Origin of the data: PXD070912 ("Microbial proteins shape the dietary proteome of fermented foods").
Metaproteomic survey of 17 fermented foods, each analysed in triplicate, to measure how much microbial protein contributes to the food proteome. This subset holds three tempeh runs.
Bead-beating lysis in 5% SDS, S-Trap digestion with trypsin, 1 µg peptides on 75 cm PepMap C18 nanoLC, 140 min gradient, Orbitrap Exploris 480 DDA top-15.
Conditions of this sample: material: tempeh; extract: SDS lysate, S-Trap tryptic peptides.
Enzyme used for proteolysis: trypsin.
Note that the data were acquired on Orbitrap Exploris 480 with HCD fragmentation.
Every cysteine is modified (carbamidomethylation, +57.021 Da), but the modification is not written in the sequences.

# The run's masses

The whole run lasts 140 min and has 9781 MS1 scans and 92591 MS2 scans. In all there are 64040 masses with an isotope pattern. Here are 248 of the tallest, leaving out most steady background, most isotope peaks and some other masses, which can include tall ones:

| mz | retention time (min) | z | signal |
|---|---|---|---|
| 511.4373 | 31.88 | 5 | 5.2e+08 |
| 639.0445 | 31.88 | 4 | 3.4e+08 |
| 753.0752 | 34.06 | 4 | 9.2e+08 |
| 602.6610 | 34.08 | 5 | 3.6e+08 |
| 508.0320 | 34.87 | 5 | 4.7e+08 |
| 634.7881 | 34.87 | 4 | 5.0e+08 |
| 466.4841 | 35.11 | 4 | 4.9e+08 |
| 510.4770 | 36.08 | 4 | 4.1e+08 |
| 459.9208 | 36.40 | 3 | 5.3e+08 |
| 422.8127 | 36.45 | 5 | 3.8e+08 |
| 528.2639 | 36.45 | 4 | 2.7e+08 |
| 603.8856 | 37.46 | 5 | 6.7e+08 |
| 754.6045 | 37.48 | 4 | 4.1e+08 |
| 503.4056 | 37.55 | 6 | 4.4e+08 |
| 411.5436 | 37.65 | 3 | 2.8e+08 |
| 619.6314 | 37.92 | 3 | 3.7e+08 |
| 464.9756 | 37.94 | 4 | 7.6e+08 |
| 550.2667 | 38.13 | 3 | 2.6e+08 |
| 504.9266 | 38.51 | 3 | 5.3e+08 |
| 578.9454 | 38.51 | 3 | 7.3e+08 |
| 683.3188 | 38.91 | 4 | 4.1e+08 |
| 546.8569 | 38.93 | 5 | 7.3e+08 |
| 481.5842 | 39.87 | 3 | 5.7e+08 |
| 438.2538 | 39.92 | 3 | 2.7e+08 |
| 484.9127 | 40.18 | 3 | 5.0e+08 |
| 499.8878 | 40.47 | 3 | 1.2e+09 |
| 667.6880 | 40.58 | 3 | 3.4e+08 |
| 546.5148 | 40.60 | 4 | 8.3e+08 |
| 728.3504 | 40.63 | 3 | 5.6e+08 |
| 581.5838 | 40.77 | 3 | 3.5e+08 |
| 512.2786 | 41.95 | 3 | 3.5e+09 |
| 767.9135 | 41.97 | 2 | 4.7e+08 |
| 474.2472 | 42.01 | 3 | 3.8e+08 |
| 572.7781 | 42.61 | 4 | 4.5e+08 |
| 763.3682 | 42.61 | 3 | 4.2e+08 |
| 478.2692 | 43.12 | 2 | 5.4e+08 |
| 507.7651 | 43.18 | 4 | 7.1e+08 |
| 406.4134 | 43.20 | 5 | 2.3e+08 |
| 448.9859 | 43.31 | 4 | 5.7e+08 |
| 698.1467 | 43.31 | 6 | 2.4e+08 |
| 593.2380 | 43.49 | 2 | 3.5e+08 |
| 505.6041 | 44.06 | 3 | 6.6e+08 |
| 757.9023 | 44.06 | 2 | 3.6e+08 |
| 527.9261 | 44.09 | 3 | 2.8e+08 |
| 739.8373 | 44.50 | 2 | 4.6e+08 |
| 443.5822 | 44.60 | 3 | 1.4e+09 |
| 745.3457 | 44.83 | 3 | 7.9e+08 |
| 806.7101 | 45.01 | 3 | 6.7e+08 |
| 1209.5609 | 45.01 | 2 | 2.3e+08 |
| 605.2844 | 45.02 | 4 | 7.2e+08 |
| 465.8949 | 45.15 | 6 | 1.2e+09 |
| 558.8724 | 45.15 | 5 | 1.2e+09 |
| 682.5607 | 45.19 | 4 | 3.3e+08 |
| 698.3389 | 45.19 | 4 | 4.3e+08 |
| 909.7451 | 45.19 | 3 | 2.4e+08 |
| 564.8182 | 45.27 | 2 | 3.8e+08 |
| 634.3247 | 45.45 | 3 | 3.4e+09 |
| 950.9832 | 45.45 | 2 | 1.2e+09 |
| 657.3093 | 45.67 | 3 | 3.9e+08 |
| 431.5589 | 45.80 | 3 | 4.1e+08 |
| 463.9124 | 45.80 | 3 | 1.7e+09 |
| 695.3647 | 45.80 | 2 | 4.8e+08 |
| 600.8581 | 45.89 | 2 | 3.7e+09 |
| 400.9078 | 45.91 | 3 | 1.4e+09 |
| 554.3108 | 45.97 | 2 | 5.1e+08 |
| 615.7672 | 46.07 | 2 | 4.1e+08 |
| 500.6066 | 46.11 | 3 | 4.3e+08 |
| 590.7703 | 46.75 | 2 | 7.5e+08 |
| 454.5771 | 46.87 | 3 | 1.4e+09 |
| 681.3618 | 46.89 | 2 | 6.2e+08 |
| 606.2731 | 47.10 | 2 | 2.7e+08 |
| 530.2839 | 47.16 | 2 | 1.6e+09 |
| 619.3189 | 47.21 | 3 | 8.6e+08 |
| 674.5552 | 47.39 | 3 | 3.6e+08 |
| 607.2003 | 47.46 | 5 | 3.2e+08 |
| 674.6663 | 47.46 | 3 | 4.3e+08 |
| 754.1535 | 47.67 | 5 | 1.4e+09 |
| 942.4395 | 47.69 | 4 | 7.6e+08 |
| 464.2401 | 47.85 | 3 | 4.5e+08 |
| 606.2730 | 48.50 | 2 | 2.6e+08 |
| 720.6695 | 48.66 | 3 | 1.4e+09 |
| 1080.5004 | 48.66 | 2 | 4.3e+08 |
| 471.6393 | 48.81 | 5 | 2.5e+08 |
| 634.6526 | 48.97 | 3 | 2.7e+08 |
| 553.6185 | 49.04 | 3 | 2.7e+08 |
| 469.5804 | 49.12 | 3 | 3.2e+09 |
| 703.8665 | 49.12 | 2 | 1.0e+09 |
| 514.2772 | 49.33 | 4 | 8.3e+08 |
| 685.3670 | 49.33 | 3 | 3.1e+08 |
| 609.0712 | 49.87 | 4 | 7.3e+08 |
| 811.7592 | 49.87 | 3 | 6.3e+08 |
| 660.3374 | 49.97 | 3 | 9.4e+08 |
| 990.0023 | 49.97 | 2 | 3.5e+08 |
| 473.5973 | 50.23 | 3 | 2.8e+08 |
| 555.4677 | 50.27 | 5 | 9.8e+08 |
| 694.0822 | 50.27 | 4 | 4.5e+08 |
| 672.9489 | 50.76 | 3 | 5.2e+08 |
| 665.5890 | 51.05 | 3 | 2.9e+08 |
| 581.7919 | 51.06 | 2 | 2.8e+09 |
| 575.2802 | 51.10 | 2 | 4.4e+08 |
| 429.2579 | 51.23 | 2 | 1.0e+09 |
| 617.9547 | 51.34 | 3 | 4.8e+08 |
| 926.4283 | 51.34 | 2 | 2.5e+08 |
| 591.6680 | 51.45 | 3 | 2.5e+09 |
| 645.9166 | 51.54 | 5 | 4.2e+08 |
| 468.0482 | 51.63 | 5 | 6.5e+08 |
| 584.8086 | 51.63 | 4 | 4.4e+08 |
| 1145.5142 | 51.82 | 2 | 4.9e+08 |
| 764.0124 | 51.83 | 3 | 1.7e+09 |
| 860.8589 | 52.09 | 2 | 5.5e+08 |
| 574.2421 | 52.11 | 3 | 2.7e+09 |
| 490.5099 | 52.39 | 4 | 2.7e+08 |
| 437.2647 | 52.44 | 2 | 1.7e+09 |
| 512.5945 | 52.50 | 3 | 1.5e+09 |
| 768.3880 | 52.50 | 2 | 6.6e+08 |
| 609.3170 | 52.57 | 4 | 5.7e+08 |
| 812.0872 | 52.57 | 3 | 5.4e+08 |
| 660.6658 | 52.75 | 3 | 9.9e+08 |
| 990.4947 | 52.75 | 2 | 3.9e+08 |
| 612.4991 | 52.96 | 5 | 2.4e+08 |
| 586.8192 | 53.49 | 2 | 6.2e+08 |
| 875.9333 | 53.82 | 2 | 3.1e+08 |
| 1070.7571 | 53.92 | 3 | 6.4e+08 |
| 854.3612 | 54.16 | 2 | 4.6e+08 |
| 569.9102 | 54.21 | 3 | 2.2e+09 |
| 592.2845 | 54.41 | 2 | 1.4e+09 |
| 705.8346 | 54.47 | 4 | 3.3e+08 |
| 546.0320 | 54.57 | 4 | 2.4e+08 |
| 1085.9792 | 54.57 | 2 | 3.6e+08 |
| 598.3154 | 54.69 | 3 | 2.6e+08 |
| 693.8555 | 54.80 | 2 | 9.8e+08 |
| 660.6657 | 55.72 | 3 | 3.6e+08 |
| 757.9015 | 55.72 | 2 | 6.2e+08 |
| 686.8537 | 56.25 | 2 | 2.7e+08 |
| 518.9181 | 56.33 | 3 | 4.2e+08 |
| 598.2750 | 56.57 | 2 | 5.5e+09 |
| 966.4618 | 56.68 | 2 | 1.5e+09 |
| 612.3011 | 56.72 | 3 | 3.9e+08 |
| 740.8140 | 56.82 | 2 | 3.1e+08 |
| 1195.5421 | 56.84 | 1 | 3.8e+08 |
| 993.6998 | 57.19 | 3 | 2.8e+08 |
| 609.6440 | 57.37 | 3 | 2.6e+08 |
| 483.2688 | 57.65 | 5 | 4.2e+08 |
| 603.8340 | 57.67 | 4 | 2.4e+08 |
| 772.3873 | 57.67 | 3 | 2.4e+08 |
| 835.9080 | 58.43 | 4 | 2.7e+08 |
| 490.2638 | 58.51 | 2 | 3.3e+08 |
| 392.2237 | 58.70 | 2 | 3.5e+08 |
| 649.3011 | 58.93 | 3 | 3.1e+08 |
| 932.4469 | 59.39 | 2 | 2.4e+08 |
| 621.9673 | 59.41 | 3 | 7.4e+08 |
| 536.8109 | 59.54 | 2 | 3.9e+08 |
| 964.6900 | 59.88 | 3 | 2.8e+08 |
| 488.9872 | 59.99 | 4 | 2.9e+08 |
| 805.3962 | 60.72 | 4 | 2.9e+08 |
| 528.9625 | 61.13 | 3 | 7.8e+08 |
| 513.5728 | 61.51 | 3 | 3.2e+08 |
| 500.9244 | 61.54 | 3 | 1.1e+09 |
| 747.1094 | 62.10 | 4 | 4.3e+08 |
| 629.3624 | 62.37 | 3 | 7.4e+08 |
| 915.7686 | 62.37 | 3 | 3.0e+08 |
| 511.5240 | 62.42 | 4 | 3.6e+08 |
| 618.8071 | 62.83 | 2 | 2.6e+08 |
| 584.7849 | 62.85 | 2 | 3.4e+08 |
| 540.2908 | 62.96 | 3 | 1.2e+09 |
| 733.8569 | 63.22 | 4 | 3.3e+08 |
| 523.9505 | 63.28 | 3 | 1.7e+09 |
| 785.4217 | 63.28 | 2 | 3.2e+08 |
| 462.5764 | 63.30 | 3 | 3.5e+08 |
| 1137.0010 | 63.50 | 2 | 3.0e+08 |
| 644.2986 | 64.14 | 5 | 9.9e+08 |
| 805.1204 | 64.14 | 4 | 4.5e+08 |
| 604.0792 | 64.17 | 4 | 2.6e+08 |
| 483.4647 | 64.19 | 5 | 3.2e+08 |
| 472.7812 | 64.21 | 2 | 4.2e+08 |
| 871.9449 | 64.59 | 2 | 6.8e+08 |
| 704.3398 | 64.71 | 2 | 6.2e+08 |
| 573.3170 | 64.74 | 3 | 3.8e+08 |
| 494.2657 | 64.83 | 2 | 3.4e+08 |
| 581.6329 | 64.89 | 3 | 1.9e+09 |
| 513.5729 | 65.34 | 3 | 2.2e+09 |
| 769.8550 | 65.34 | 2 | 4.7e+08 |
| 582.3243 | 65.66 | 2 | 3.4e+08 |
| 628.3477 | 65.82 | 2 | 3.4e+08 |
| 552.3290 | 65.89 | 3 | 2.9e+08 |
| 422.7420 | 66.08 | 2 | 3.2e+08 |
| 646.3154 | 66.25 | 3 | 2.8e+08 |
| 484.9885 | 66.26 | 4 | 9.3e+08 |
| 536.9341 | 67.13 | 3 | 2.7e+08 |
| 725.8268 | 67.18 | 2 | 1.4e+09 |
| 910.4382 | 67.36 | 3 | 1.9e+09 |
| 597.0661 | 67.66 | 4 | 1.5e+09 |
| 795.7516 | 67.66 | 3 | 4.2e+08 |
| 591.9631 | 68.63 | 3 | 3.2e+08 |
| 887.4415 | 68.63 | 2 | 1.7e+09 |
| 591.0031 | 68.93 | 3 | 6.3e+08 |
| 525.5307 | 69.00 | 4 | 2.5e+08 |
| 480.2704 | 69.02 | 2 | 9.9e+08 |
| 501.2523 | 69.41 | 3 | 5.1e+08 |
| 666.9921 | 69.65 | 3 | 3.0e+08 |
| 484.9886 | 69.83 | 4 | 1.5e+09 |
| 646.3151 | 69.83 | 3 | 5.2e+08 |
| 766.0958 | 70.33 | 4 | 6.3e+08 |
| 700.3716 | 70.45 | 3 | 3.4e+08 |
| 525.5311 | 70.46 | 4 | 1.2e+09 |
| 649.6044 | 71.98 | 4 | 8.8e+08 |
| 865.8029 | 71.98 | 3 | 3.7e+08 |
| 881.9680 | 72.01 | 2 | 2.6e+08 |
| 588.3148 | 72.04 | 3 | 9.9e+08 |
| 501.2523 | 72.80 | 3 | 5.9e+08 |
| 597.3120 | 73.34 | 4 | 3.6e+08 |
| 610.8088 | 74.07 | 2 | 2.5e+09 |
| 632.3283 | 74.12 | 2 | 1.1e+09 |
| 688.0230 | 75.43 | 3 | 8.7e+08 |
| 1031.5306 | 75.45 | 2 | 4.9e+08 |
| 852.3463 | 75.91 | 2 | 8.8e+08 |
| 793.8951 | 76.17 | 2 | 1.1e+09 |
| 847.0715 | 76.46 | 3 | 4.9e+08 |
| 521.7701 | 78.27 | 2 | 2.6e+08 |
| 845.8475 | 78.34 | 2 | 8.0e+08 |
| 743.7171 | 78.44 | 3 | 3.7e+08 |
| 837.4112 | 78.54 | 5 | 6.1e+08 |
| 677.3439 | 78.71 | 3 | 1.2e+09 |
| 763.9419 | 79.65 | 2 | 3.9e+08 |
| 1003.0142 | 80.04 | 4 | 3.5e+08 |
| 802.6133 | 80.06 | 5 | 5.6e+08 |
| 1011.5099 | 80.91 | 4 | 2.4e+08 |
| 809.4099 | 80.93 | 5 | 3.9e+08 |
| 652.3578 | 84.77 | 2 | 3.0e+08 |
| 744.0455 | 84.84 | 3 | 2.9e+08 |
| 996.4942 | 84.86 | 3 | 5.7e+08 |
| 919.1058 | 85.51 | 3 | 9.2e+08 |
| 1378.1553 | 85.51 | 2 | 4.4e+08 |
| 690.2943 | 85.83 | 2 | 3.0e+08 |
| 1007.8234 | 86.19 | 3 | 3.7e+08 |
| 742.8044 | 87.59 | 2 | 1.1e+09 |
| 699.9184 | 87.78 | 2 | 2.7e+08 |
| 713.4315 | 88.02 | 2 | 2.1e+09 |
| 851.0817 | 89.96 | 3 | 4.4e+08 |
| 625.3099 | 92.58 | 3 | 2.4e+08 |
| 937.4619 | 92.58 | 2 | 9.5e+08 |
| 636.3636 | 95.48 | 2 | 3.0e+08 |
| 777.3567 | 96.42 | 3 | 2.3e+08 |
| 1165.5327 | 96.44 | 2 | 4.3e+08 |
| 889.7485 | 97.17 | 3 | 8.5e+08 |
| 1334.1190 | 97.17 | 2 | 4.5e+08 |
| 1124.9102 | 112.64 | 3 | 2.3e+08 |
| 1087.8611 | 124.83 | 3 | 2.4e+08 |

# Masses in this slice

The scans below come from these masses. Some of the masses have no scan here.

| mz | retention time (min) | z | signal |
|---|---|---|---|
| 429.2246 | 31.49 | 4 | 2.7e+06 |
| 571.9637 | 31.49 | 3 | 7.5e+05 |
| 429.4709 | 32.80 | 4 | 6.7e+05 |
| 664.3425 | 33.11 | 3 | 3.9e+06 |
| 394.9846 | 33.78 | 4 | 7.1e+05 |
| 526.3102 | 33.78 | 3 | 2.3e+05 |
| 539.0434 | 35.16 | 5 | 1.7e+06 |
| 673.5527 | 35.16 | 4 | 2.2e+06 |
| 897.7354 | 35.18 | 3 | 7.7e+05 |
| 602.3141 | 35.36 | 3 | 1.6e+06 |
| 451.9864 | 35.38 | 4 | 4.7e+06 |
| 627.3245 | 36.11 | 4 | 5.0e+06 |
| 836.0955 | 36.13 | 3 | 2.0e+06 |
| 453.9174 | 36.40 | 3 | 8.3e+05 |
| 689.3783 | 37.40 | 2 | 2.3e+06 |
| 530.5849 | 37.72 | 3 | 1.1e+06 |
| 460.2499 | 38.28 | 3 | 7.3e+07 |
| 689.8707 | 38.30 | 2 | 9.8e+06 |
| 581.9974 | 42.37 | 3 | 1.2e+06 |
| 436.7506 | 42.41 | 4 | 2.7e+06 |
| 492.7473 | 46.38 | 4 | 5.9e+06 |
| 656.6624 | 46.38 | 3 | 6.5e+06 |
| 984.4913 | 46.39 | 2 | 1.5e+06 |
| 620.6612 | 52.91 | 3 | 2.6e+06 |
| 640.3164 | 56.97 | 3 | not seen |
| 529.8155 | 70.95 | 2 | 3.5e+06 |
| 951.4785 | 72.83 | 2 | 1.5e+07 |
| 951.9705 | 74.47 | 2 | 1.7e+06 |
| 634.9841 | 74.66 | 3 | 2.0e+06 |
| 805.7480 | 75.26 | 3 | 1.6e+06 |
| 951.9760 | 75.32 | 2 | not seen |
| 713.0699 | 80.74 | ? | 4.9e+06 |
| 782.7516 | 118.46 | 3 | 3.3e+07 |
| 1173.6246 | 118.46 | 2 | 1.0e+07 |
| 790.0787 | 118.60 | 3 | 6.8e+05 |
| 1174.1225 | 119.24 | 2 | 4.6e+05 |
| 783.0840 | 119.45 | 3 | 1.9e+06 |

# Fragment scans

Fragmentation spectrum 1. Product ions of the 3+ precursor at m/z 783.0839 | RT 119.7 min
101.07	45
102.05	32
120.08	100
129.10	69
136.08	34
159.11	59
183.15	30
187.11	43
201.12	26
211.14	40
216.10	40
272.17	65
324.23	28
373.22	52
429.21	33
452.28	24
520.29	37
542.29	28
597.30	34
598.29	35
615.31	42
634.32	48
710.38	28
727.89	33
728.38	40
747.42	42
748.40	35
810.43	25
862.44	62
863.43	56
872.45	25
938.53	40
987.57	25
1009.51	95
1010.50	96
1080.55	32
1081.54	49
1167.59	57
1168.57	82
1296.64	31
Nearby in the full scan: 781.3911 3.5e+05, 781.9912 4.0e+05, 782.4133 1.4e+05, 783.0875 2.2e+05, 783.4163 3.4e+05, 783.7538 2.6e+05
Peak annotations: imm. Q 101.07, imm. F 120.08, a2+ 159.11, LP-CO internal 183.15, b2+ 187.11, LP internal 211.14, SQ internal 216.10, y2+ 272.17, LPL internal 324.23, y3+ 373.22, VSQN internal 429.21, y4+ 520.29, b6-H2O+ 597.30, b6-NH3+ 598.29, b6+ 615.31, y5+ 634.32, b7-H2O+ 710.38, b7+ 728.38, y6+ 747.42, y14++ 810.43, y7+ 862.44, b9+ 938.53, y8+ 1009.51, y8+ isotope 1010.50, y9+ 1080.55, y10+ 1167.59, y11+ 1296.64
Best candidate: SVSQNVLPLLQ(+0.98)SAFDLNFTPR, probability 65%; else SVSQNVLPLLQSAFDLNFTPR with an M+1 precursor, probability 15%; else SVSQNVLPLLQSAFDLN(+0.98)FTPR, probability 10%

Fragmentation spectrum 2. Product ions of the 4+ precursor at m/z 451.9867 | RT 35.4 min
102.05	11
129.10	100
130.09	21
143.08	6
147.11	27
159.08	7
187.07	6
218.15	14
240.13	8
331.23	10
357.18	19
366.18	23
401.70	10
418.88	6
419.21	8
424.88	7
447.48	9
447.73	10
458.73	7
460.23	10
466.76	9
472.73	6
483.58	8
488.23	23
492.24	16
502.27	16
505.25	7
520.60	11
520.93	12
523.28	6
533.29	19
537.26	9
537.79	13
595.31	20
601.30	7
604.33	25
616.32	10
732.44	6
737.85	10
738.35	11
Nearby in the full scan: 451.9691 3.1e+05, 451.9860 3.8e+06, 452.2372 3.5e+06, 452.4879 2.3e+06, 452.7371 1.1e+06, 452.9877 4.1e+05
Peak annotations: imm. E 102.05, y1-H2O+ 129.10, y1-NH3+ 130.09, AA internal 143.08, y1+ 147.11, AS internal 159.08, DA internal 187.07, y2+ 218.15, y3+ 331.23, b6++ 366.18, b7++ 401.70, b12+++ 424.88, prec-H2O++++ 447.48, prec-NH3++++ 447.73, a4+ 460.23, y9++ 466.76, b9++ 472.73, y14+++ 483.58, b4+ 488.23, b14+++ 492.24, y10++ 502.27, y5+ 533.29, b10++ 537.26, y11++ 537.79, y12++ 595.31, b11++ 601.30, y6+ 604.33, b5+ 616.32, b14++ 737.85, b14++ isotope 738.35
Best candidate: AREMKDAAAEKASDIAK, probability 99%

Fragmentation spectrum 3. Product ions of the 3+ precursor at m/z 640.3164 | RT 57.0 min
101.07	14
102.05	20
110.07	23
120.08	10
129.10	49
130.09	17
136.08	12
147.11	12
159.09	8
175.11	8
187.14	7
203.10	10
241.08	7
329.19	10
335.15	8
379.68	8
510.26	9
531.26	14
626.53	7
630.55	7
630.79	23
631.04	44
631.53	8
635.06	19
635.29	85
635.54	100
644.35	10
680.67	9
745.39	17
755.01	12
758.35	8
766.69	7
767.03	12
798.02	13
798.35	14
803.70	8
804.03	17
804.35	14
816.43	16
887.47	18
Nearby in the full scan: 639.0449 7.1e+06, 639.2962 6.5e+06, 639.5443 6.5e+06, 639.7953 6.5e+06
Peak annotations: imm. Q 101.07, a2+ 175.11, b2+ 203.10, y4+ 531.26, y5+ 644.35, y6+ 745.39, y7+ 816.43, y8+ 887.47
Best candidate: TTPGGVAASM(+15.99)AAAATLNQNR with an M+1 precursor, probability 55%; else TTP(+15.99)GGVAASMAAAATLNQNR with an M+1 precursor, probability 35%

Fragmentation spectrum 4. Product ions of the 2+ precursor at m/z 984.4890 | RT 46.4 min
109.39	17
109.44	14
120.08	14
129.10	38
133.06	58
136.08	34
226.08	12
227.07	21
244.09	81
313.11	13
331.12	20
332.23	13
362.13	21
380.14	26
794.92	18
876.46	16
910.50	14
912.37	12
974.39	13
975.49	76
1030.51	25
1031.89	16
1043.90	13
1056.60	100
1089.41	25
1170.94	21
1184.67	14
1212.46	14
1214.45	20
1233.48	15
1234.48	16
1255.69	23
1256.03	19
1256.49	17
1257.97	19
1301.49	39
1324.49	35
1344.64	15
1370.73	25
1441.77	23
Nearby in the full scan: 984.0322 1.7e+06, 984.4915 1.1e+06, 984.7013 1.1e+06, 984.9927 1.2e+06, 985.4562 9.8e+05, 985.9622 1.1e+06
Peak annotations: imm. F 120.08, y1-H2O+ 129.10, imm. Y 136.08, y3+ 332.23, b3-H2O+ 362.13, b3+ 380.14, y14++ 794.92, y15++ 876.46, b8+ 912.37, prec-H2O++ 975.49, y9+ 1056.60, y10+ 1184.67, y11+ 1255.69, y12+ 1370.73, y13+ 1441.77
Best candidate: ESYFADAQPLQKEEGKK, probability 99%

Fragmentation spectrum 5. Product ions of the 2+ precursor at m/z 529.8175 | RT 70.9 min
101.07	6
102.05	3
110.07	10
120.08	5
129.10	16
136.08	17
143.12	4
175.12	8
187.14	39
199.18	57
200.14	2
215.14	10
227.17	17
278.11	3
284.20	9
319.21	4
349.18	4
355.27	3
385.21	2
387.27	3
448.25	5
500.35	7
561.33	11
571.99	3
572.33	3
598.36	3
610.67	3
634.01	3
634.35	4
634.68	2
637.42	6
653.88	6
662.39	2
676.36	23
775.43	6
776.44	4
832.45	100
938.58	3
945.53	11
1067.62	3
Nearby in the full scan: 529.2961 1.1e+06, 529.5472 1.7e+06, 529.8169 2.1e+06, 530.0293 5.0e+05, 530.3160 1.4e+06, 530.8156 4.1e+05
Peak annotations: y1+ 175.12, a2+ 199.18, b2+ 227.17, b3+ 284.20, y3+ 349.18, IGVD internal 385.21, y4+ 448.25, y5+ 561.33, y6+ 676.36, y7+ 775.43, y8+ 832.45, y9+ 945.53
Best candidate: IIGVDLVSSR, probability 90%
Likely co-fragmented peptide: TLADYNIQKESTLHLVLR (4+), giving b2+ 215.14, y3+ 387.27, y4+ 500.35, y5+ 637.42, y8+ 938.58, y9+ 1067.62

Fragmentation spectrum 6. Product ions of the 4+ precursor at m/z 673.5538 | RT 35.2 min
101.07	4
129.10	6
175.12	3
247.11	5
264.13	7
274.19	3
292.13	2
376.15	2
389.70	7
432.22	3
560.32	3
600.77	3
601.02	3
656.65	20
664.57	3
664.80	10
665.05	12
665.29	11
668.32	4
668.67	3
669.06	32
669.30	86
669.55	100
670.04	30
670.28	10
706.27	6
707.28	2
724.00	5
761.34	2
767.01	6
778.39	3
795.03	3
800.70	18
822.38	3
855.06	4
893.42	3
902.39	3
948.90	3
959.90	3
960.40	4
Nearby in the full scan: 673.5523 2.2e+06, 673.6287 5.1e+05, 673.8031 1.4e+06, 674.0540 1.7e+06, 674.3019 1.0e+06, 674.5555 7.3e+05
Peak annotations: a1+ 101.07, y1+ 175.12, a2+ 264.13, b2+ 292.13, b3-NH3+ 376.15, y6++ 389.70, y3+ 432.22, y4+ 560.32, y19++++ 600.77, y19++++ isotope 601.02, y15+++ 656.65, prec-NH3++++ 669.30, prec-NH3++++ isotope 669.55, b6-H2O+ 706.27, y17+++ 724.00, y18+++ 767.01, y6+ 778.39, y19+++ 800.70, y20+++ 855.06, y7+ 893.42, b15-NH3++ 948.90
Best candidate: QYTESDKRTCLQQCDSMKQER, probability 99%

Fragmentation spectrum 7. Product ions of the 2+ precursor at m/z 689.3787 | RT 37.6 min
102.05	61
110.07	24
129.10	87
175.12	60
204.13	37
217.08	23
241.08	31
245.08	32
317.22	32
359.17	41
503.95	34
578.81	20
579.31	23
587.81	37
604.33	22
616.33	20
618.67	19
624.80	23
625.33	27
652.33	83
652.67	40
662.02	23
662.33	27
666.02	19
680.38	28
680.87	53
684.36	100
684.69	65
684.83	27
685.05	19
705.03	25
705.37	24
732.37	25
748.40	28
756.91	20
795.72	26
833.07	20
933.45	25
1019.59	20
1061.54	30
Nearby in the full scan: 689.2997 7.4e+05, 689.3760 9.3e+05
Peak annotations: y1-H2O+ 129.10, y2+ 204.13, y3+ 317.22, b3+ 359.17, b10-H2O++ 578.81, b10-H2O++ isotope 579.31, b10++ 587.81, b11++ 616.33, prec-H2O++ 680.38, prec-NH3++ 680.87, b6+ 732.37, b8+ 933.45, y9+ 1019.59, b9+ 1061.54
Best candidate: SRDPIYSNKLGK, probability 99%

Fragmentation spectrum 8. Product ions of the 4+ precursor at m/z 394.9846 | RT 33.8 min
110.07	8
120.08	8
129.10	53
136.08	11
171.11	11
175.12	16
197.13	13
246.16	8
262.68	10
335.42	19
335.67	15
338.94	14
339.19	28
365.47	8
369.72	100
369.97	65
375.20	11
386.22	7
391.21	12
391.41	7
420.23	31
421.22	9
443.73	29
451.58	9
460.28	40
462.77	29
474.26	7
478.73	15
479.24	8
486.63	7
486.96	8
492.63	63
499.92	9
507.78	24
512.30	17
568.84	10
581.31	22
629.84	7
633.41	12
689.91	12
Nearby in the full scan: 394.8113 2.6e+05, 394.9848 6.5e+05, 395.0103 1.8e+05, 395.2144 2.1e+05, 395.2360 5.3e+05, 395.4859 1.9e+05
Peak annotations: imm. Y 136.08, a2+ 171.11, y1+ 175.12, y13++++ 369.72, y13++++ isotope 369.97, y12+++ 460.28, y7++ 462.77, y13+++ 492.63, y8++ 512.30, y9++ 568.84, y5+ 633.41, y12++ 689.91
Best candidate: TPGGKLVYQTTKKR, probability 99%

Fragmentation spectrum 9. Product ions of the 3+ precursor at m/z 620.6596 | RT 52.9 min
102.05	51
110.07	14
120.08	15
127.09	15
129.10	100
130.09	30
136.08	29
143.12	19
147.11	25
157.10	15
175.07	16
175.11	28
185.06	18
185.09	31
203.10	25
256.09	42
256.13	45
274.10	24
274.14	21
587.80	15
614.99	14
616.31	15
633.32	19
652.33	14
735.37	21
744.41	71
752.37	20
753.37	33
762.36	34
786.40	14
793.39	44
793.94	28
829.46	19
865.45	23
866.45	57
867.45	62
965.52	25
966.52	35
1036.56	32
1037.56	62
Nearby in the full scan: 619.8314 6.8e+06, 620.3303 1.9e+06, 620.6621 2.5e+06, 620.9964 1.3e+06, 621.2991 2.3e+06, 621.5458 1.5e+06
Peak annotations: imm. E 102.05, y1-H2O+ 129.10, y1-NH3+ 130.09, y1+ 147.11, a2+ 175.07, b2-H2O+ 185.06, b3-H2O+ 256.09, b3+ 274.10, prec-NH3+++ 614.99, y7+ 633.32, y15++ 744.41, y8+ 762.36, b16++ 786.40, y16++ 793.94, y17++ 829.46
Best candidate: DSAVGKLGELKESAADAAK, probability 90%

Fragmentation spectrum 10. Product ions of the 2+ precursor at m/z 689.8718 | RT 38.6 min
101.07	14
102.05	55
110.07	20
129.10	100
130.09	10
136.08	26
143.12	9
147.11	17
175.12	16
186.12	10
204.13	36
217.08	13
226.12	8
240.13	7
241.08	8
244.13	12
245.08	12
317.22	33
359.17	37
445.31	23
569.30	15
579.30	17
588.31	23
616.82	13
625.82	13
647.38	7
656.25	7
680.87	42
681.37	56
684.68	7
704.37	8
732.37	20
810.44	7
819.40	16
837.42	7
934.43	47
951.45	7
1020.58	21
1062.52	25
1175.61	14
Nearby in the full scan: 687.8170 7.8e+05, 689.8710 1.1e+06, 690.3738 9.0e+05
Compared with scan 7, this peptide measures about 0.99 Da heavier. Recurring here: scan 7's b3+, b6+, y2+ and y3+. Shifted by that mass, divided by the ion's charge: scan 7's b8+ to 934.43, b9+ to 1062.52, b10++ to 588.31, b11++ to 616.82, y9+ to 1020.58.
Peak annotations: y1-H2O+ 129.10, y1-NH3+ 130.09, imm. Y 136.08, y1+ 147.11, y2-H2O+ 186.12, y2+ 204.13, y3+ 317.22, b3+ 359.17, y4+ 445.31, b5+ 569.30, b10-H2O++ 579.30, b10++ 588.31, b11++ 616.82, y6+ 647.38, prec-H2O++ 680.87, prec-NH3++ 681.37, a6+ 704.37, b6+ 732.37, y7+ 810.44, b7+ 819.40, b8+ 934.43, y9+ 1020.58, b9+ 1062.52, b10+ 1175.61
Best candidate: SRDPIYSN(+0.98)KLGK, probability 99%

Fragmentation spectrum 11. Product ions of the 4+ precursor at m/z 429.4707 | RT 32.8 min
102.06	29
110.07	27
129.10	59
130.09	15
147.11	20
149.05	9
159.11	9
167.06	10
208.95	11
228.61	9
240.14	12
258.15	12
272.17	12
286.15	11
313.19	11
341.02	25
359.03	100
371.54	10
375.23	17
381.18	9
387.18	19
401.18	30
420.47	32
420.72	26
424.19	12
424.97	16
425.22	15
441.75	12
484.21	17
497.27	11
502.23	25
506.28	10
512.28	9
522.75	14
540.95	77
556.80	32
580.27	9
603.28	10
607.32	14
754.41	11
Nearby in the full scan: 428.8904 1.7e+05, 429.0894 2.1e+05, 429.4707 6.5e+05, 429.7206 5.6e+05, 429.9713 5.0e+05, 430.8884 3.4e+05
Peak annotations: imm. E 102.06, imm. H 110.07, y1-H2O+ 129.10, y1-NH3+ 130.09, y1+ 147.11, y2-H2O+ 258.15, b2+ 286.15, y5++ 313.19, y9+++ 371.54, y3+ 375.23, b3+ 401.18, prec-H2O++++ 424.97, prec-NH3++++ 425.22, y7++ 441.75, b4-H2O+ 484.21, y8-H2O++ 497.27, b4+ 502.23, y8++ 506.28, y4+ 512.28, y9++ 556.80, b5+ 603.28, y10++ 607.32, y6+ 754.41
Best candidate: REN(+0.98)TTTEKEIHVEK, probability 99%

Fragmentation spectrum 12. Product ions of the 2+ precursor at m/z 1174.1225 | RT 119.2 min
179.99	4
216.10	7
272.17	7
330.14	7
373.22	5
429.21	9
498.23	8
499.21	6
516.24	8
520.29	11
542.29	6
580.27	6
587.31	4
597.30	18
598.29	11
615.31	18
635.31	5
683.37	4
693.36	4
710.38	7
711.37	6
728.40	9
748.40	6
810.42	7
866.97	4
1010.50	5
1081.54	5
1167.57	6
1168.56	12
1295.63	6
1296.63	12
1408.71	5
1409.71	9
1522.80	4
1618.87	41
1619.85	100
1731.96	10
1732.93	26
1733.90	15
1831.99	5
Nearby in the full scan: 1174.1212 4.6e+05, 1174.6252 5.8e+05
Peak annotations: SQ internal 216.10, y2+ 272.17, SQN internal 330.14, y3+ 373.22, b5-H2O+ 498.23, b5-NH3+ 499.21, b5+ 516.24, y4+ 520.29, a6+ 587.31, b6-H2O+ 597.30, b6-NH3+ 598.29, b6+ 615.31, y5+ 635.31, b7-H2O+ 710.38, b7-NH3+ 711.37, b7+ 728.40, y6+ 748.40, y14++ 810.42, y15++ 866.97, y8+ 1010.50, y9+ 1081.54, y10+ 1168.56, y11+ 1296.63, y12+ 1409.71, y13+ 1522.80, y14+ 1619.85, y15+ 1732.93, y16+ 1831.99
Best candidate: SVSQNVLPLLQSAFDLN(+0.98)FTPR, probability 99%

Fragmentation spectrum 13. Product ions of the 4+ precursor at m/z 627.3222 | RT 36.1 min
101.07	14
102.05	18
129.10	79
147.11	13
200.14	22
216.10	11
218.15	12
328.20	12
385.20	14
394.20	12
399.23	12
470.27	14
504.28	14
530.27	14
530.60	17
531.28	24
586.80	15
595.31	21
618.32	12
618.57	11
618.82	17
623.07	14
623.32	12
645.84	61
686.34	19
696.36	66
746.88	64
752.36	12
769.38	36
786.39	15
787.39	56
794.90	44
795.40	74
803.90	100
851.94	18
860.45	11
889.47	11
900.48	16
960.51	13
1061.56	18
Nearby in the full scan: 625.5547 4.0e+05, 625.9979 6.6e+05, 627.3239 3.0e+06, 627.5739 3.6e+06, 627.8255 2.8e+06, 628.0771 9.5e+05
Peak annotations: imm. Q 101.07, imm. E 102.05, y1-H2O+ 129.10, y1+ 147.11, b2+ 200.14, NT internal 216.10, y2+ 218.15, b3+ 328.20, b8-H2O++ 385.20, b8++ 394.20, b4+ 399.23, b5+ 470.27, y5+ 504.28, y10++ 531.28, y11-NH3++ 586.80, y11++ 595.31, prec-NH3++++ 623.07, prec-NH3++++ isotope 623.32, y12++ 645.84, b7+ 686.34, y13++ 696.36, y14++ 746.88, b8-H2O+ 769.38, b8+ 787.39, y15-H2O++ 794.90, y15-NH3++ 795.40, y15++ 803.90, y16-NH3++ 851.94, y16++ 860.45, y8+ 889.47, b9+ 900.48, y9+ 960.51, y10+ 1061.56
Best candidate: AKQAASETLNTTTQTAQEKSAQAK, probability 99%

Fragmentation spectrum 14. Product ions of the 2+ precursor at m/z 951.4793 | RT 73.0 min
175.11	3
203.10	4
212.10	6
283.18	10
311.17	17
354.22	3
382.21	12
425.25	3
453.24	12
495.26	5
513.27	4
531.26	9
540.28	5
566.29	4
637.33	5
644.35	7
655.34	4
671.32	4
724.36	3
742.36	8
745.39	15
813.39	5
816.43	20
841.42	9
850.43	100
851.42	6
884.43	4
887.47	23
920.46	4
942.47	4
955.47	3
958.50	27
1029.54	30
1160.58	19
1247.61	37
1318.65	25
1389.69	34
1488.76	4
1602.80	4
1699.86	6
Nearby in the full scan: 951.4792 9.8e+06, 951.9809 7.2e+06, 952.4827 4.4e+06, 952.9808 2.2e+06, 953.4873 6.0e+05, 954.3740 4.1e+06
Peak annotations: a2+ 175.11, b2+ 203.10, PGG internal 212.10, PGGV internal 311.17, PGGVA internal 382.21, PGGVAA internal 453.24, b6-H2O+ 495.26, b6+ 513.27, y4+ 531.26, b7-H2O+ 566.29, b8-H2O+ 637.33, y5+ 644.35, b8+ 655.34, b9-H2O+ 724.36, y6+ 745.39, y7+ 816.43, y18-H2O++ 841.42, y18++ 850.43, y8+ 887.47, prec-H2O++ 942.47, y9+ 958.50, y10+ 1029.54, y11+ 1160.58, y12+ 1247.61, y13+ 1318.65, y14+ 1389.69, y15+ 1488.76, y17+ 1602.80, y18+ 1699.86
Best candidate: TTPGGVAASMAAAATLNQNR, probability 99%

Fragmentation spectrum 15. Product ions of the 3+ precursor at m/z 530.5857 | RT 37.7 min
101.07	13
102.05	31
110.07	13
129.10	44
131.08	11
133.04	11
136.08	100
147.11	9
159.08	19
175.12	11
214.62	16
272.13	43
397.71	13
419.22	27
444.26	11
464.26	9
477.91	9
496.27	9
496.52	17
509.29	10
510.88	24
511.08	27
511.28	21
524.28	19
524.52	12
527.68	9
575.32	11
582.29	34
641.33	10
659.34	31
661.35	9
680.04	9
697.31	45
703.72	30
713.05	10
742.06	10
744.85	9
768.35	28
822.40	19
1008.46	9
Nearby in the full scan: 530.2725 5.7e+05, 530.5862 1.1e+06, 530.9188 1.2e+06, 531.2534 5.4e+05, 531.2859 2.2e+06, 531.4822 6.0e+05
Peak annotations: imm. Q 101.07, imm. E 102.05, y1-H2O+ 129.10, a2+ 131.08, imm. Y 136.08, y1+ 147.11, b2+ 159.08, y4+ 419.22, y5+ 582.29, b7-H2O+ 641.33, b7+ 659.34, y6+ 697.31, y14++ 744.85, y7+ 768.35, b8+ 822.40, b10+ 1008.46
Best candidate: TGSKVGEYADYGSQK, probability 99%

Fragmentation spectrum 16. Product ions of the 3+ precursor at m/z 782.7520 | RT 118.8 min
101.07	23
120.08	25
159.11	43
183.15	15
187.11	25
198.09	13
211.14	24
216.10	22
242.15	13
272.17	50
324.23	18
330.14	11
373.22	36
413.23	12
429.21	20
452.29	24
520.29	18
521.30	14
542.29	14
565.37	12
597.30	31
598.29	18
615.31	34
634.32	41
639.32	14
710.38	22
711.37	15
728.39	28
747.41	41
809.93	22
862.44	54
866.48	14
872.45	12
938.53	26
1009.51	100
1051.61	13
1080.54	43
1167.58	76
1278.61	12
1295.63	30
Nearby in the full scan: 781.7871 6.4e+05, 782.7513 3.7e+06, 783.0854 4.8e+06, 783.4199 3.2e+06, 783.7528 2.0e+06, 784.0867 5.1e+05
Against scan 12, the neutral mass is about 1.00 Da lighter. The peaks in common include that scan's b6+, b7+, y2+, y3+ and y4+. Moved by the same mass: scan 12's y5+ to 634.32, y6+ to 747.41, y8+ to 1009.51, y9+ to 1080.54, y10+ to 1167.58.
Peak annotations: imm. Q 101.07, imm. F 120.08, a2+ 159.11, LP-CO internal 183.15, b2+ 187.11, SQ-H2O internal 198.09, LP internal 211.14, SQ internal 216.10, LQ internal 242.15, y2+ 272.17, LPL internal 324.23, SQN internal 330.14, y3+ 373.22, VSQN internal 429.21, PLLQ internal 452.29, y4+ 520.29, b6-H2O+ 597.30, b6-NH3+ 598.29, b6+ 615.31, y5+ 634.32, y11-H2O++ 639.32, b7-H2O+ 710.38, b7+ 728.39, y6+ 747.41, y14++ 809.93, y7+ 862.44, y15++ 866.48, b9+ 938.53, y8+ 1009.51, b10+ 1051.61, y9+ 1080.54, y10+ 1167.58, y11-NH3+ 1278.61, y11+ 1295.63
Best candidate: SVSQNVLPLLQSAFDLNFTPR, probability 99%

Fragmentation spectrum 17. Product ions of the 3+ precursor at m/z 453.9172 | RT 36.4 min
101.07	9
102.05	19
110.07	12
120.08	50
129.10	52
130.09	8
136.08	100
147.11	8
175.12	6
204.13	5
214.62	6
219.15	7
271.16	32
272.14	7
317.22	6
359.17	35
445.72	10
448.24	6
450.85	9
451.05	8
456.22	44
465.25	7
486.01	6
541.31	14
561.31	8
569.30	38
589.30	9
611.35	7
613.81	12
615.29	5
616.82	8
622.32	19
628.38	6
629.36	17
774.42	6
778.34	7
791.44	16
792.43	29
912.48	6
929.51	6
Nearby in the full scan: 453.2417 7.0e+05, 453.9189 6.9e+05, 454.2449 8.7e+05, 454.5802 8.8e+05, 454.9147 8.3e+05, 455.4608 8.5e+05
Against scan 7, this peptide measures about 18.01 Da lighter. The peaks in common include that scan's b3+, y2+ and y3+.
Peak annotations: y1-H2O+ 129.10, y1-NH3+ 130.09, imm. Y 136.08, y1+ 147.11, y2+ 204.13, RD internal 272.14, y3+ 317.22, b3+ 359.17, prec-NH3+++ 448.24, b4+ 456.22, a5+ 541.31, b5+ 569.30, y6-NH3+ 611.35, y6+ 628.38, y7+ 791.44
Best candidate: SRDPIYS(-18.01)NKLGK, probability 85%

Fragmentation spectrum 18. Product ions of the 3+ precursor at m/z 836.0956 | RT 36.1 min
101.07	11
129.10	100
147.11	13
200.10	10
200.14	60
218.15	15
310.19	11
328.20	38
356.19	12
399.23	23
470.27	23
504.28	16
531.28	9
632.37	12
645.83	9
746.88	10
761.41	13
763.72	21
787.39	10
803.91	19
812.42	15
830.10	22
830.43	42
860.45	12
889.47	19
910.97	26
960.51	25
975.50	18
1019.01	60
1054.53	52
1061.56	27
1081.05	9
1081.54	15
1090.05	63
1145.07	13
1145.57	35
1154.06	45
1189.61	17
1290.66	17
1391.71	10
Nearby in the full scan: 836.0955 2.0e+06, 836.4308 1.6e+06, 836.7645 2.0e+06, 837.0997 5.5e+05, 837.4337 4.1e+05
Same neutral mass as scan 13, in a different charge state and at about the same time. Recurring here: that scan's y8+, y9+, y10+, y10++, y12++, y14++, y15++ and y16++.
Peak annotations: imm. Q 101.07, y1-H2O+ 129.10, y1+ 147.11, QA internal 200.10, b2+ 200.14, y2+ 218.15, b3-H2O+ 310.19, b3+ 328.20, b4+ 399.23, b5+ 470.27, y5+ 504.28, y10++ 531.28, y6+ 632.37, y12++ 645.83, y14++ 746.88, y7+ 761.41, b8+ 787.39, y15++ 803.91, prec-H2O+++ 830.10, prec-NH3+++ 830.43, y16++ 860.45, y8+ 889.47, y17++ 910.97, y9+ 960.51, y18++ 975.50, y19++ 1019.01, y20++ 1054.53, y10+ 1061.56, b21++ 1081.05, y21-NH3++ 1081.54, y21++ 1090.05, b22++ 1145.07, y22-NH3++ 1145.57, y22++ 1154.06, y11+ 1189.61, y12+ 1290.66, y13+ 1391.71
Best candidate: AKQAASETLNTTTQTAQEKSAQAK, probability 99%

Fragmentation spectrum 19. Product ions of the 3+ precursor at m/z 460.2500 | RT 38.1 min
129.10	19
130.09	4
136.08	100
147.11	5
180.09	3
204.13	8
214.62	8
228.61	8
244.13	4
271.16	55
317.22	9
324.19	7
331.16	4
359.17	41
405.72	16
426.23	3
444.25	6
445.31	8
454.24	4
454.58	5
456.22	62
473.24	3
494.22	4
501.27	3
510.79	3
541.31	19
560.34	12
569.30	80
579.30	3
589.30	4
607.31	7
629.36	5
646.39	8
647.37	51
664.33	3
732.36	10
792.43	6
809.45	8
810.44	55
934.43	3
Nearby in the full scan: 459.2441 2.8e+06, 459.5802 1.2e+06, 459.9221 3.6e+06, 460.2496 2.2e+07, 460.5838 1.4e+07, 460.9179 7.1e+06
The same neutral mass as scan 10, in a different charge state and at about the same time. The peaks in common include that scan's b6+, b8+, y1+, y2+, y3+, y4+, y6+ and y7+.
Peak annotations: y1-H2O+ 129.10, y1-NH3+ 130.09, imm. Y 136.08, y1+ 147.11, b3++ 180.09, y2+ 204.13, b4++ 228.61, y3+ 317.22, y6++ 324.19, SN(+0.98)K internal 331.16, b3+ 359.17, y7++ 405.72, SN(+0.98)KL internal 444.25, y4+ 445.31, prec-H2O+++ 454.24, prec-NH3+++ 454.58, b4+ 456.22, YSN(+0.98)K internal 494.22, y9++ 510.79, a5+ 541.31, y5+ 560.34, b5+ 569.30, b10-H2O++ 579.30, y6-H2O+ 629.36, y6+ 647.37, b6+ 732.36, y7-H2O+ 792.43, y7+ 810.44, b8+ 934.43
Best candidate: SRDPIYSN(+0.98)KLGK, probability 99%

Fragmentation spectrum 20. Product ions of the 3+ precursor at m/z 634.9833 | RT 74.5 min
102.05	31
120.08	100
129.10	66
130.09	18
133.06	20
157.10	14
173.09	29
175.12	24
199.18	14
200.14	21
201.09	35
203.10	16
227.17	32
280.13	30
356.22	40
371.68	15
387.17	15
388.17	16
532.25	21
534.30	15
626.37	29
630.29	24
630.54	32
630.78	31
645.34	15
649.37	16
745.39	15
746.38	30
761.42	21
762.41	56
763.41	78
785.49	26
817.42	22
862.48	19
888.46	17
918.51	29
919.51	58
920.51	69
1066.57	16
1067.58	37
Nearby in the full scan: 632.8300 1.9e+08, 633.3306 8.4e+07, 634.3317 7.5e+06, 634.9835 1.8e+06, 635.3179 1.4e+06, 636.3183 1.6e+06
Relative to scan 14, the neutral mass is about 0.98 Da heavier. The peaks in common include that scan's b2+. Shifted by that mass: that scan's y4+ to 532.25, y5+ to 645.34, y6+ to 746.38, y7+ to 817.42, y8+ to 888.46.
Peak annotations: y1+ 175.12, b2+ 203.10, y4+ 532.25, y5+ 645.34, y15++ 745.39, y6+ 746.38, y7+ 817.42, y8+ 888.46
Best candidate: TTPGGVAASMAAAATLNQN(+0.98)R, probability 50%; else TTPGGVAASMAAAATLN(+0.98)QNR, probability 25%; else TTPGGVAASMAAAATLNQ(+0.98)NR, probability 10%

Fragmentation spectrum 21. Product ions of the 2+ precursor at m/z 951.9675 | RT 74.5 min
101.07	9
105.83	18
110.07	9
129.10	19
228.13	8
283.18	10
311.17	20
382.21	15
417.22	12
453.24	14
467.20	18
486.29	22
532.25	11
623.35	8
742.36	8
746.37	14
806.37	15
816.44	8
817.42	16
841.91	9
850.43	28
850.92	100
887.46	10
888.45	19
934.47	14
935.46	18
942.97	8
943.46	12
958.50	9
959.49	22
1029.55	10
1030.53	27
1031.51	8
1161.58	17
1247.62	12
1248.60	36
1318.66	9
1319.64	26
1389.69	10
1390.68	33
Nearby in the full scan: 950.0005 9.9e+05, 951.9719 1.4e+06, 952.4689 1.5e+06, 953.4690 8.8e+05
Relative to scan 14, this peptide measures about 0.98 Da heavier. Moved by the same mass: that scan's y4+ to 532.25, y7+ to 817.42, y8+ to 888.45, y9+ to 959.49, y10+ to 1030.53.
Peak annotations: imm. Q 101.07, GVA internal 228.13, PGGV internal 311.17, PGGVA internal 382.21, y3+ 417.22, PGGVAA internal 453.24, y4+ 532.25, y7+ 817.42, y18-H2O++ 841.91, y18++ 850.92, y8+ 888.45, prec-H2O++ 942.97, prec-NH3++ 943.46, y9+ 959.49, y10+ 1030.53, y11+ 1161.58, y12+ 1248.60, y13+ 1319.64, y14+ 1390.68
Best candidate: TTPGGVAASMAAAATLN(+0.98)QNR, probability 95%

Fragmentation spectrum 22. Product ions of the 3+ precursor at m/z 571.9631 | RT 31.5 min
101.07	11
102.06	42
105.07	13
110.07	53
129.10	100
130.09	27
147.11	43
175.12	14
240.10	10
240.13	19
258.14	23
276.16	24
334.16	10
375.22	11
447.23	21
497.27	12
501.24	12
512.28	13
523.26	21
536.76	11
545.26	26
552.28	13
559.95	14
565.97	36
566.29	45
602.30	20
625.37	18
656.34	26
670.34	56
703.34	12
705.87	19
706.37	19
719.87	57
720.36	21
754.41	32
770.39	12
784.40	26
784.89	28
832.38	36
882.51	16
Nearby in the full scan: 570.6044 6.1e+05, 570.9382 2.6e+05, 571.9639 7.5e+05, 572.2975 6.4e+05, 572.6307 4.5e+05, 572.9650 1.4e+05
Compared with scan 11, this peptide measures about 0.99 Da lighter. The peaks in common include that scan's y1+, y3+, y4+ and y6+. Moved by the same mass: that scan's b4+ to 501.24, b5+ to 602.30.
Peak annotations: imm. E 102.06, imm. H 110.07, y1-H2O+ 129.10, y1-NH3+ 130.09, y1+ 147.11, y2-H2O+ 258.14, y2+ 276.16, y3+ 375.22, y8-H2O++ 497.27, b4+ 501.24, y4+ 512.28, b9++ 545.26, prec-H2O+++ 565.97, prec-NH3+++ 566.29, b5+ 602.30, y5+ 625.37, b11++ 670.34, b6+ 703.34, y12-H2O++ 705.87, y12-H2O++ isotope 706.37, b12++ 719.87, y6+ 754.41, y13-H2O++ 770.39, b7+ 832.38, y7+ 882.51
Best candidate: RENTTTEKEIHVEK, probability 99%

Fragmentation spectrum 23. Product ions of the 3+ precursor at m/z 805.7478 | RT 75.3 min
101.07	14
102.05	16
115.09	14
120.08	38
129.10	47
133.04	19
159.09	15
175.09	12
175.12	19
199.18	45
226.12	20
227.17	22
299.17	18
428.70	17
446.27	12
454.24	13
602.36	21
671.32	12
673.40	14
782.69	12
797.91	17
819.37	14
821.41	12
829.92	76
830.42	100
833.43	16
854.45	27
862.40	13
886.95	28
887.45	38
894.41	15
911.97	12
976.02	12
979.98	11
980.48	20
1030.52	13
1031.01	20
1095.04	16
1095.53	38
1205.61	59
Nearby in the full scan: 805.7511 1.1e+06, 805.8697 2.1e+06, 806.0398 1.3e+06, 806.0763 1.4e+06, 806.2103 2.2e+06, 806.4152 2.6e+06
Peak annotations: imm. Q 101.07, imm. E 102.05, imm. F 120.08, imm. C(cam) 133.04, imm. W 159.09, y1+ 175.12, a2+ 199.18, b2+ 227.17, AGVA internal 299.17, y4+ 446.27, PNNK internal 454.24, y6+ 602.36, y7+ 673.40, y15-NH3++ 821.41, y15++ 829.92, y15++ isotope 830.42, y8+ 833.43, y16++ 886.95, y16++ isotope 887.45, y17++ 979.98, y17++ isotope 980.48, y18++ 1030.52, y18++ isotope 1031.01, y11+ 1205.61
Best candidate: LIETWNPNNKPFQCAGVALSR, probability 99%

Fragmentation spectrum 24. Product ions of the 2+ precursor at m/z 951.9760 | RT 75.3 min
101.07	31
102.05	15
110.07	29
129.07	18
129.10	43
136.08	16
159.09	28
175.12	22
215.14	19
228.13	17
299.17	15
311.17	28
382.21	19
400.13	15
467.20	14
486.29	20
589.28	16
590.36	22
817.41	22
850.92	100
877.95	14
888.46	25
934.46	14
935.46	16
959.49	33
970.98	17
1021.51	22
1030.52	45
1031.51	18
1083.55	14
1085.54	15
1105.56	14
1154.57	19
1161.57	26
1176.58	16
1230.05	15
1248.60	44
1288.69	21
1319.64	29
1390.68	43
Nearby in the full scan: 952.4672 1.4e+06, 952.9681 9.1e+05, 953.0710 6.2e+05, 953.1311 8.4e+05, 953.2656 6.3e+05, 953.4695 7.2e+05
The same precursor as scan 21. A modification may sit on another residue here, which would move the fragments between the two sites. Shared peaks include scan 21's y8+, y9+, y10+, y11+, y12+, y13+, y14+ and y18++.
Peak annotations: imm. Q 101.07, y1+ 175.12, TL internal 215.14, LN internal 228.13, GVAA internal 299.17, PGGV internal 311.17, PGGVA internal 382.21, y7+ 817.41, y18++ 850.92, y8+ 888.46, y9+ 959.49, y10+ 1030.52, y11+ 1161.57, y12+ 1248.60, y13+ 1319.64, y14+ 1390.68
Best candidate: TTPGGVAASMAAAATLNQN(+0.98)R, probability 60%; else TTPGGVAASMAAAATLN(+0.98)QNR, probability 25%; else TTPGGVAASMAAAATLNQ(+0.98)NR, probability 15%

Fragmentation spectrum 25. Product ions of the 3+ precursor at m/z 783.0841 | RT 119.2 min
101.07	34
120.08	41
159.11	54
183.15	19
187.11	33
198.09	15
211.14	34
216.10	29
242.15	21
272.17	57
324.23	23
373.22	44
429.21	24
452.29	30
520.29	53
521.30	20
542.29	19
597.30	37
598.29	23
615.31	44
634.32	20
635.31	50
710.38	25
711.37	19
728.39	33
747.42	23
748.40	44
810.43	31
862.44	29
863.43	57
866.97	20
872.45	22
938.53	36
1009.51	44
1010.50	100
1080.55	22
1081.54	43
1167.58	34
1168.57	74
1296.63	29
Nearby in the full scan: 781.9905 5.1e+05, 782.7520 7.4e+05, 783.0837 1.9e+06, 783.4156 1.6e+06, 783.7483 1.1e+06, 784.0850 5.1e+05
The same neutral mass as scan 12, in a different charge state and at about the same time. The peaks in common include scan 12's y5+, y6+, y8+, y9+, y10+, y11+, y14++ and y15++.
Peak annotations: imm. Q 101.07, imm. F 120.08, a2+ 159.11, LP-CO internal 183.15, b2+ 187.11, SQ-H2O internal 198.09, LP internal 211.14, SQ internal 216.10, LQ internal 242.15, y2+ 272.17, LPL internal 324.23, y3+ 373.22, VSQN internal 429.21, PLLQ internal 452.29, y4+ 520.29, b6-H2O+ 597.30, b6-NH3+ 598.29, b6+ 615.31, y5+ 635.31, b7-H2O+ 710.38, b7-NH3+ 711.37, b7+ 728.39, y6+ 748.40, y14++ 810.43, y7+ 863.43, y15++ 866.97, b9+ 938.53, y8+ 1010.50, y9+ 1081.54, y10+ 1168.57, y11+ 1296.63
Best candidate: SVSQNVLPLLQSAFDLN(+0.98)FTPR, probability 98%

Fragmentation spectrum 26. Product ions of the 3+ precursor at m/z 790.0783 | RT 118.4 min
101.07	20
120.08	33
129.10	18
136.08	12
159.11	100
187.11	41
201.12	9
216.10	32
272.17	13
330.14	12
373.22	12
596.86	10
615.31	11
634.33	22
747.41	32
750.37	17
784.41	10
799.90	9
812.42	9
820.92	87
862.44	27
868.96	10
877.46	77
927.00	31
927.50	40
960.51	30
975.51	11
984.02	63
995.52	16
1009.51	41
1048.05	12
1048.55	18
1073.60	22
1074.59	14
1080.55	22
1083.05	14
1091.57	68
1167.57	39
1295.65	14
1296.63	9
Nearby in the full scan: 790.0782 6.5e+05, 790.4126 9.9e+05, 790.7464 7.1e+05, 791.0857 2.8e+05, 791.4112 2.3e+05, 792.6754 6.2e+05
Peak annotations: no assignments
Best candidate: unknown

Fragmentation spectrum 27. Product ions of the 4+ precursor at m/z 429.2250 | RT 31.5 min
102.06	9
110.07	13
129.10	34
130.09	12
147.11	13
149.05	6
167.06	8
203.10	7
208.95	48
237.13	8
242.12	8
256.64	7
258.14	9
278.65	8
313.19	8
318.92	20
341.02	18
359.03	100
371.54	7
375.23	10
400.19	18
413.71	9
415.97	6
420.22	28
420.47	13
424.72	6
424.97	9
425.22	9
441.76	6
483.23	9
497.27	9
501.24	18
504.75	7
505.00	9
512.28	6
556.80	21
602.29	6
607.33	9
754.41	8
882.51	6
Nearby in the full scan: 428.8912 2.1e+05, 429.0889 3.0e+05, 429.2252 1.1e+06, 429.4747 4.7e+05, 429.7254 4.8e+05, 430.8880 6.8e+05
The same neutral mass as scan 22, in a different charge state and at about the same time. Recurring here: that scan's b4+, b5+, y1+, y3+, y4+, y6+ and y7+.
Peak annotations: imm. E 102.06, imm. H 110.07, y1-H2O+ 129.10, y1-NH3+ 130.09, y1+ 147.11, b4-H2O++ 242.12, y2-H2O+ 258.14, y5++ 313.19, y9+++ 371.54, y3+ 375.23, b3+ 400.19, prec-H2O++++ 424.72, prec-NH3++++ 424.97, prec-NH3++++ isotope 425.22, y7++ 441.76, b4-H2O+ 483.23, y8-H2O++ 497.27, b4+ 501.24, y4+ 512.28, y9++ 556.80, b5+ 602.29, y10++ 607.33, y6+ 754.41, y7+ 882.51
Best candidate: RENTTTEKEIHVEK, probability 99%

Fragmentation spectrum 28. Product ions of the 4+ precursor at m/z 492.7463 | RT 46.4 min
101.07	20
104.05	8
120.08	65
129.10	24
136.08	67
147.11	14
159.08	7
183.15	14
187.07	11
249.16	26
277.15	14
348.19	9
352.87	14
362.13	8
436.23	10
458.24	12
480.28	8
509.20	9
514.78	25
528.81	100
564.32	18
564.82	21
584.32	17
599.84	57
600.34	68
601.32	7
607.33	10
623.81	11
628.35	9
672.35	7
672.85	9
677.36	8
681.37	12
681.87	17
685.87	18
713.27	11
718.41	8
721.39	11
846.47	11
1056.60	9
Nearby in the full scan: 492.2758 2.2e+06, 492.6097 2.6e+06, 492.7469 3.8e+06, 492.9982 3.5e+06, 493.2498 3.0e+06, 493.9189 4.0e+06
Peak annotations: imm. Q 101.07, imm. F 120.08, y1-H2O+ 129.10, imm. Y 136.08, y1+ 147.11, AD-CO internal 159.08, AD internal 187.07, y9+++ 352.87, b3-H2O+ 362.13, y8++ 480.28, b4-H2O+ 509.20, y9++ 528.81, y10-NH3++ 584.32, y11++ 628.35, y12++ 685.87, y6+ 718.41, y13++ 721.39, y7+ 846.47, y9+ 1056.60
Best candidate: ESYFADAQPLQKEEGKK, probability 99%

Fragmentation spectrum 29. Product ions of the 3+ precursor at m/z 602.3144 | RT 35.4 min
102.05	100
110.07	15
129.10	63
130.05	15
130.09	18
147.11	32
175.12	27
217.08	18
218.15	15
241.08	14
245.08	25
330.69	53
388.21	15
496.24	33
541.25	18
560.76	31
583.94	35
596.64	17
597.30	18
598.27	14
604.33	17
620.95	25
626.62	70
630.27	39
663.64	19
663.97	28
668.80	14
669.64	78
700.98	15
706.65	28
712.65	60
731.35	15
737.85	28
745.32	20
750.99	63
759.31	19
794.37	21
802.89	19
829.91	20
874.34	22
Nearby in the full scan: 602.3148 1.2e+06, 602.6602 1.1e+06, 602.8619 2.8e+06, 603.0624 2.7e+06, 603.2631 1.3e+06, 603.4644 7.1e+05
Same neutral mass as scan 2, at another charge and at about the same time. Recurring here: scan 2's b14++, y1+, y2+ and y6+.
Peak annotations: imm. E 102.05, y1-H2O+ 129.10, y1-NH3+ 130.09, y1+ 147.11, y2+ 218.15, prec-NH3+++ 596.64, y6+ 604.33, b6+ 731.35, b14++ 737.85, b16++ 829.91
Best candidate: AREMKDAAAEKASDIAK, probability 90%

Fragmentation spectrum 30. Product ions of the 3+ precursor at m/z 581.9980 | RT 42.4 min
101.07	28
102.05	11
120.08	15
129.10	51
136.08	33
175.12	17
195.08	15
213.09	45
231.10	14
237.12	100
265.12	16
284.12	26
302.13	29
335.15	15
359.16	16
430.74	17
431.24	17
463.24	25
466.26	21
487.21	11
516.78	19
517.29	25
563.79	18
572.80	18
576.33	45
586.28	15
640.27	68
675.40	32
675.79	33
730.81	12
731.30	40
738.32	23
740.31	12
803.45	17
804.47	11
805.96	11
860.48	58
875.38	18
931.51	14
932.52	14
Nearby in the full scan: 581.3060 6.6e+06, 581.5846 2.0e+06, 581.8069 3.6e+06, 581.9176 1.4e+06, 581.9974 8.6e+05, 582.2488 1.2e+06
Peak annotations: imm. E 102.05, imm. F 120.08, b2++ 129.10, imm. Y 136.08, prec-NH3+++ 576.33
Best candidate: KKIVGVFYKGNEYAK, probability 60%

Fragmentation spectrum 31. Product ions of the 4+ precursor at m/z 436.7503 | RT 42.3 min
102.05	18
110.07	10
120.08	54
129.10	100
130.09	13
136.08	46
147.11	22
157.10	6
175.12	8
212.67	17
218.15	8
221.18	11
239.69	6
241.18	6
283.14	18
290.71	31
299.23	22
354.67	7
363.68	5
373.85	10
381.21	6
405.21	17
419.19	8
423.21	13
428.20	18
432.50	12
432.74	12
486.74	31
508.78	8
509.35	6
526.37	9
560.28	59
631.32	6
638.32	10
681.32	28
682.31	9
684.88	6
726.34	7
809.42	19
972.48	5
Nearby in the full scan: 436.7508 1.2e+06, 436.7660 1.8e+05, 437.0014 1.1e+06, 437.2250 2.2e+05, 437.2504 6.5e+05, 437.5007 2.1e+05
Peak annotations: imm. E 102.05, imm. F 120.08, b2++ 129.10, y1-NH3+ 130.09, imm. Y 136.08, y1+ 147.11, VG internal 157.10, y2+ 218.15, y9+++ 373.85, y3+ 381.21, y7++ 405.21, y8++ 486.74, b5+ 526.37, y9++ 560.28, y11++ 638.32, y6+ 681.32, y7+ 809.42, y8+ 972.48
Best candidate: KKIVGVFYKGNEYAK, probability 99%

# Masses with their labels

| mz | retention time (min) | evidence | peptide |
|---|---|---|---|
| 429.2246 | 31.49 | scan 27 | RENTTTEKEIHVEK |
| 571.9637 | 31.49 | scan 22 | RENTTTEKEIHVEK |
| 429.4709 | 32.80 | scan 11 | REN(+0.98)TTTEKEIHVEK |
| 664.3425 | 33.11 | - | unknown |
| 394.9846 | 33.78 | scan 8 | TPGGKLVYQTTKKR |
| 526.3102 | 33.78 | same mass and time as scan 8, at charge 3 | TPGGKLVYQTTKKR |
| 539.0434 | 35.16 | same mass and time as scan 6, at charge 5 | QYTESDKRTCLQQCDSMKQER |
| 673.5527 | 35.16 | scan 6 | QYTESDKRTCLQQCDSMKQER |
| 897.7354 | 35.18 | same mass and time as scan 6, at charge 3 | QYTESDKRTCLQQCDSMKQER |
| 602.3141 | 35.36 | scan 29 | AREMKDAAAEKASDIAK |
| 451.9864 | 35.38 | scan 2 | AREMKDAAAEKASDIAK |
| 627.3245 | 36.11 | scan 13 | AKQAASETLNTTTQTAQEKSAQAK |
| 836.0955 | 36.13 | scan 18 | AKQAASETLNTTTQTAQEKSAQAK |
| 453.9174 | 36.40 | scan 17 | SRDPIYS(-18.01)NKLGK |
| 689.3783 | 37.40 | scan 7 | SRDPIYSNKLGK |
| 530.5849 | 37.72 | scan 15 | TGSKVGEYADYGSQK |
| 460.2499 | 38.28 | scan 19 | SRDPIYSN(+0.98)KLGK |
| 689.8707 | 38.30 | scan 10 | SRDPIYSN(+0.98)KLGK |
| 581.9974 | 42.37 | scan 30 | KKIVGVFYKGNEYAK (uncertain) |
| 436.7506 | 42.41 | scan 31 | KKIVGVFYKGNEYAK |
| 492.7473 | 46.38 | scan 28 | ESYFADAQPLQKEEGKK |
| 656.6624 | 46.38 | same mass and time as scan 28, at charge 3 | ESYFADAQPLQKEEGKK |
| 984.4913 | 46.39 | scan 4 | ESYFADAQPLQKEEGKK |
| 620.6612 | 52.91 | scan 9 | DSAVGKLGELKESAADAAK |
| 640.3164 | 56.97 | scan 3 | TTPGGVAASM(+15.99)AAAATLNQNR with an M+1 precursor (site uncertain) |
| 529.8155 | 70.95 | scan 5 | IIGVDLVSSR |
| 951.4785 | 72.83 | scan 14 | TTPGGVAASMAAAATLNQNR |
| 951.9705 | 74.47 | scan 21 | TTPGGVAASMAAAATLN(+0.98)QNR |
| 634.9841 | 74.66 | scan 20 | TTPGGVAASMAAAATLNQN(+0.98)R (site uncertain) |
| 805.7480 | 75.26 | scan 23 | LIETWNPNNKPFQCAGVALSR |
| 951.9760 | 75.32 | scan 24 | TTPGGVAASMAAAATLNQN(+0.98)R (site uncertain) |
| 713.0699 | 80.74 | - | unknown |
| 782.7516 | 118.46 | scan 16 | SVSQNVLPLLQSAFDLNFTPR |
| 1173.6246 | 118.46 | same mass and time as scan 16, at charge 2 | SVSQNVLPLLQSAFDLNFTPR |
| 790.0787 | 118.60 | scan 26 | unknown |
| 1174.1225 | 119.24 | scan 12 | SVSQNVLPLLQSAFDLN(+0.98)FTPR |
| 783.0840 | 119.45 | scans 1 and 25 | SVSQNVLPLLQSAFDLN(+0.98)FTPR |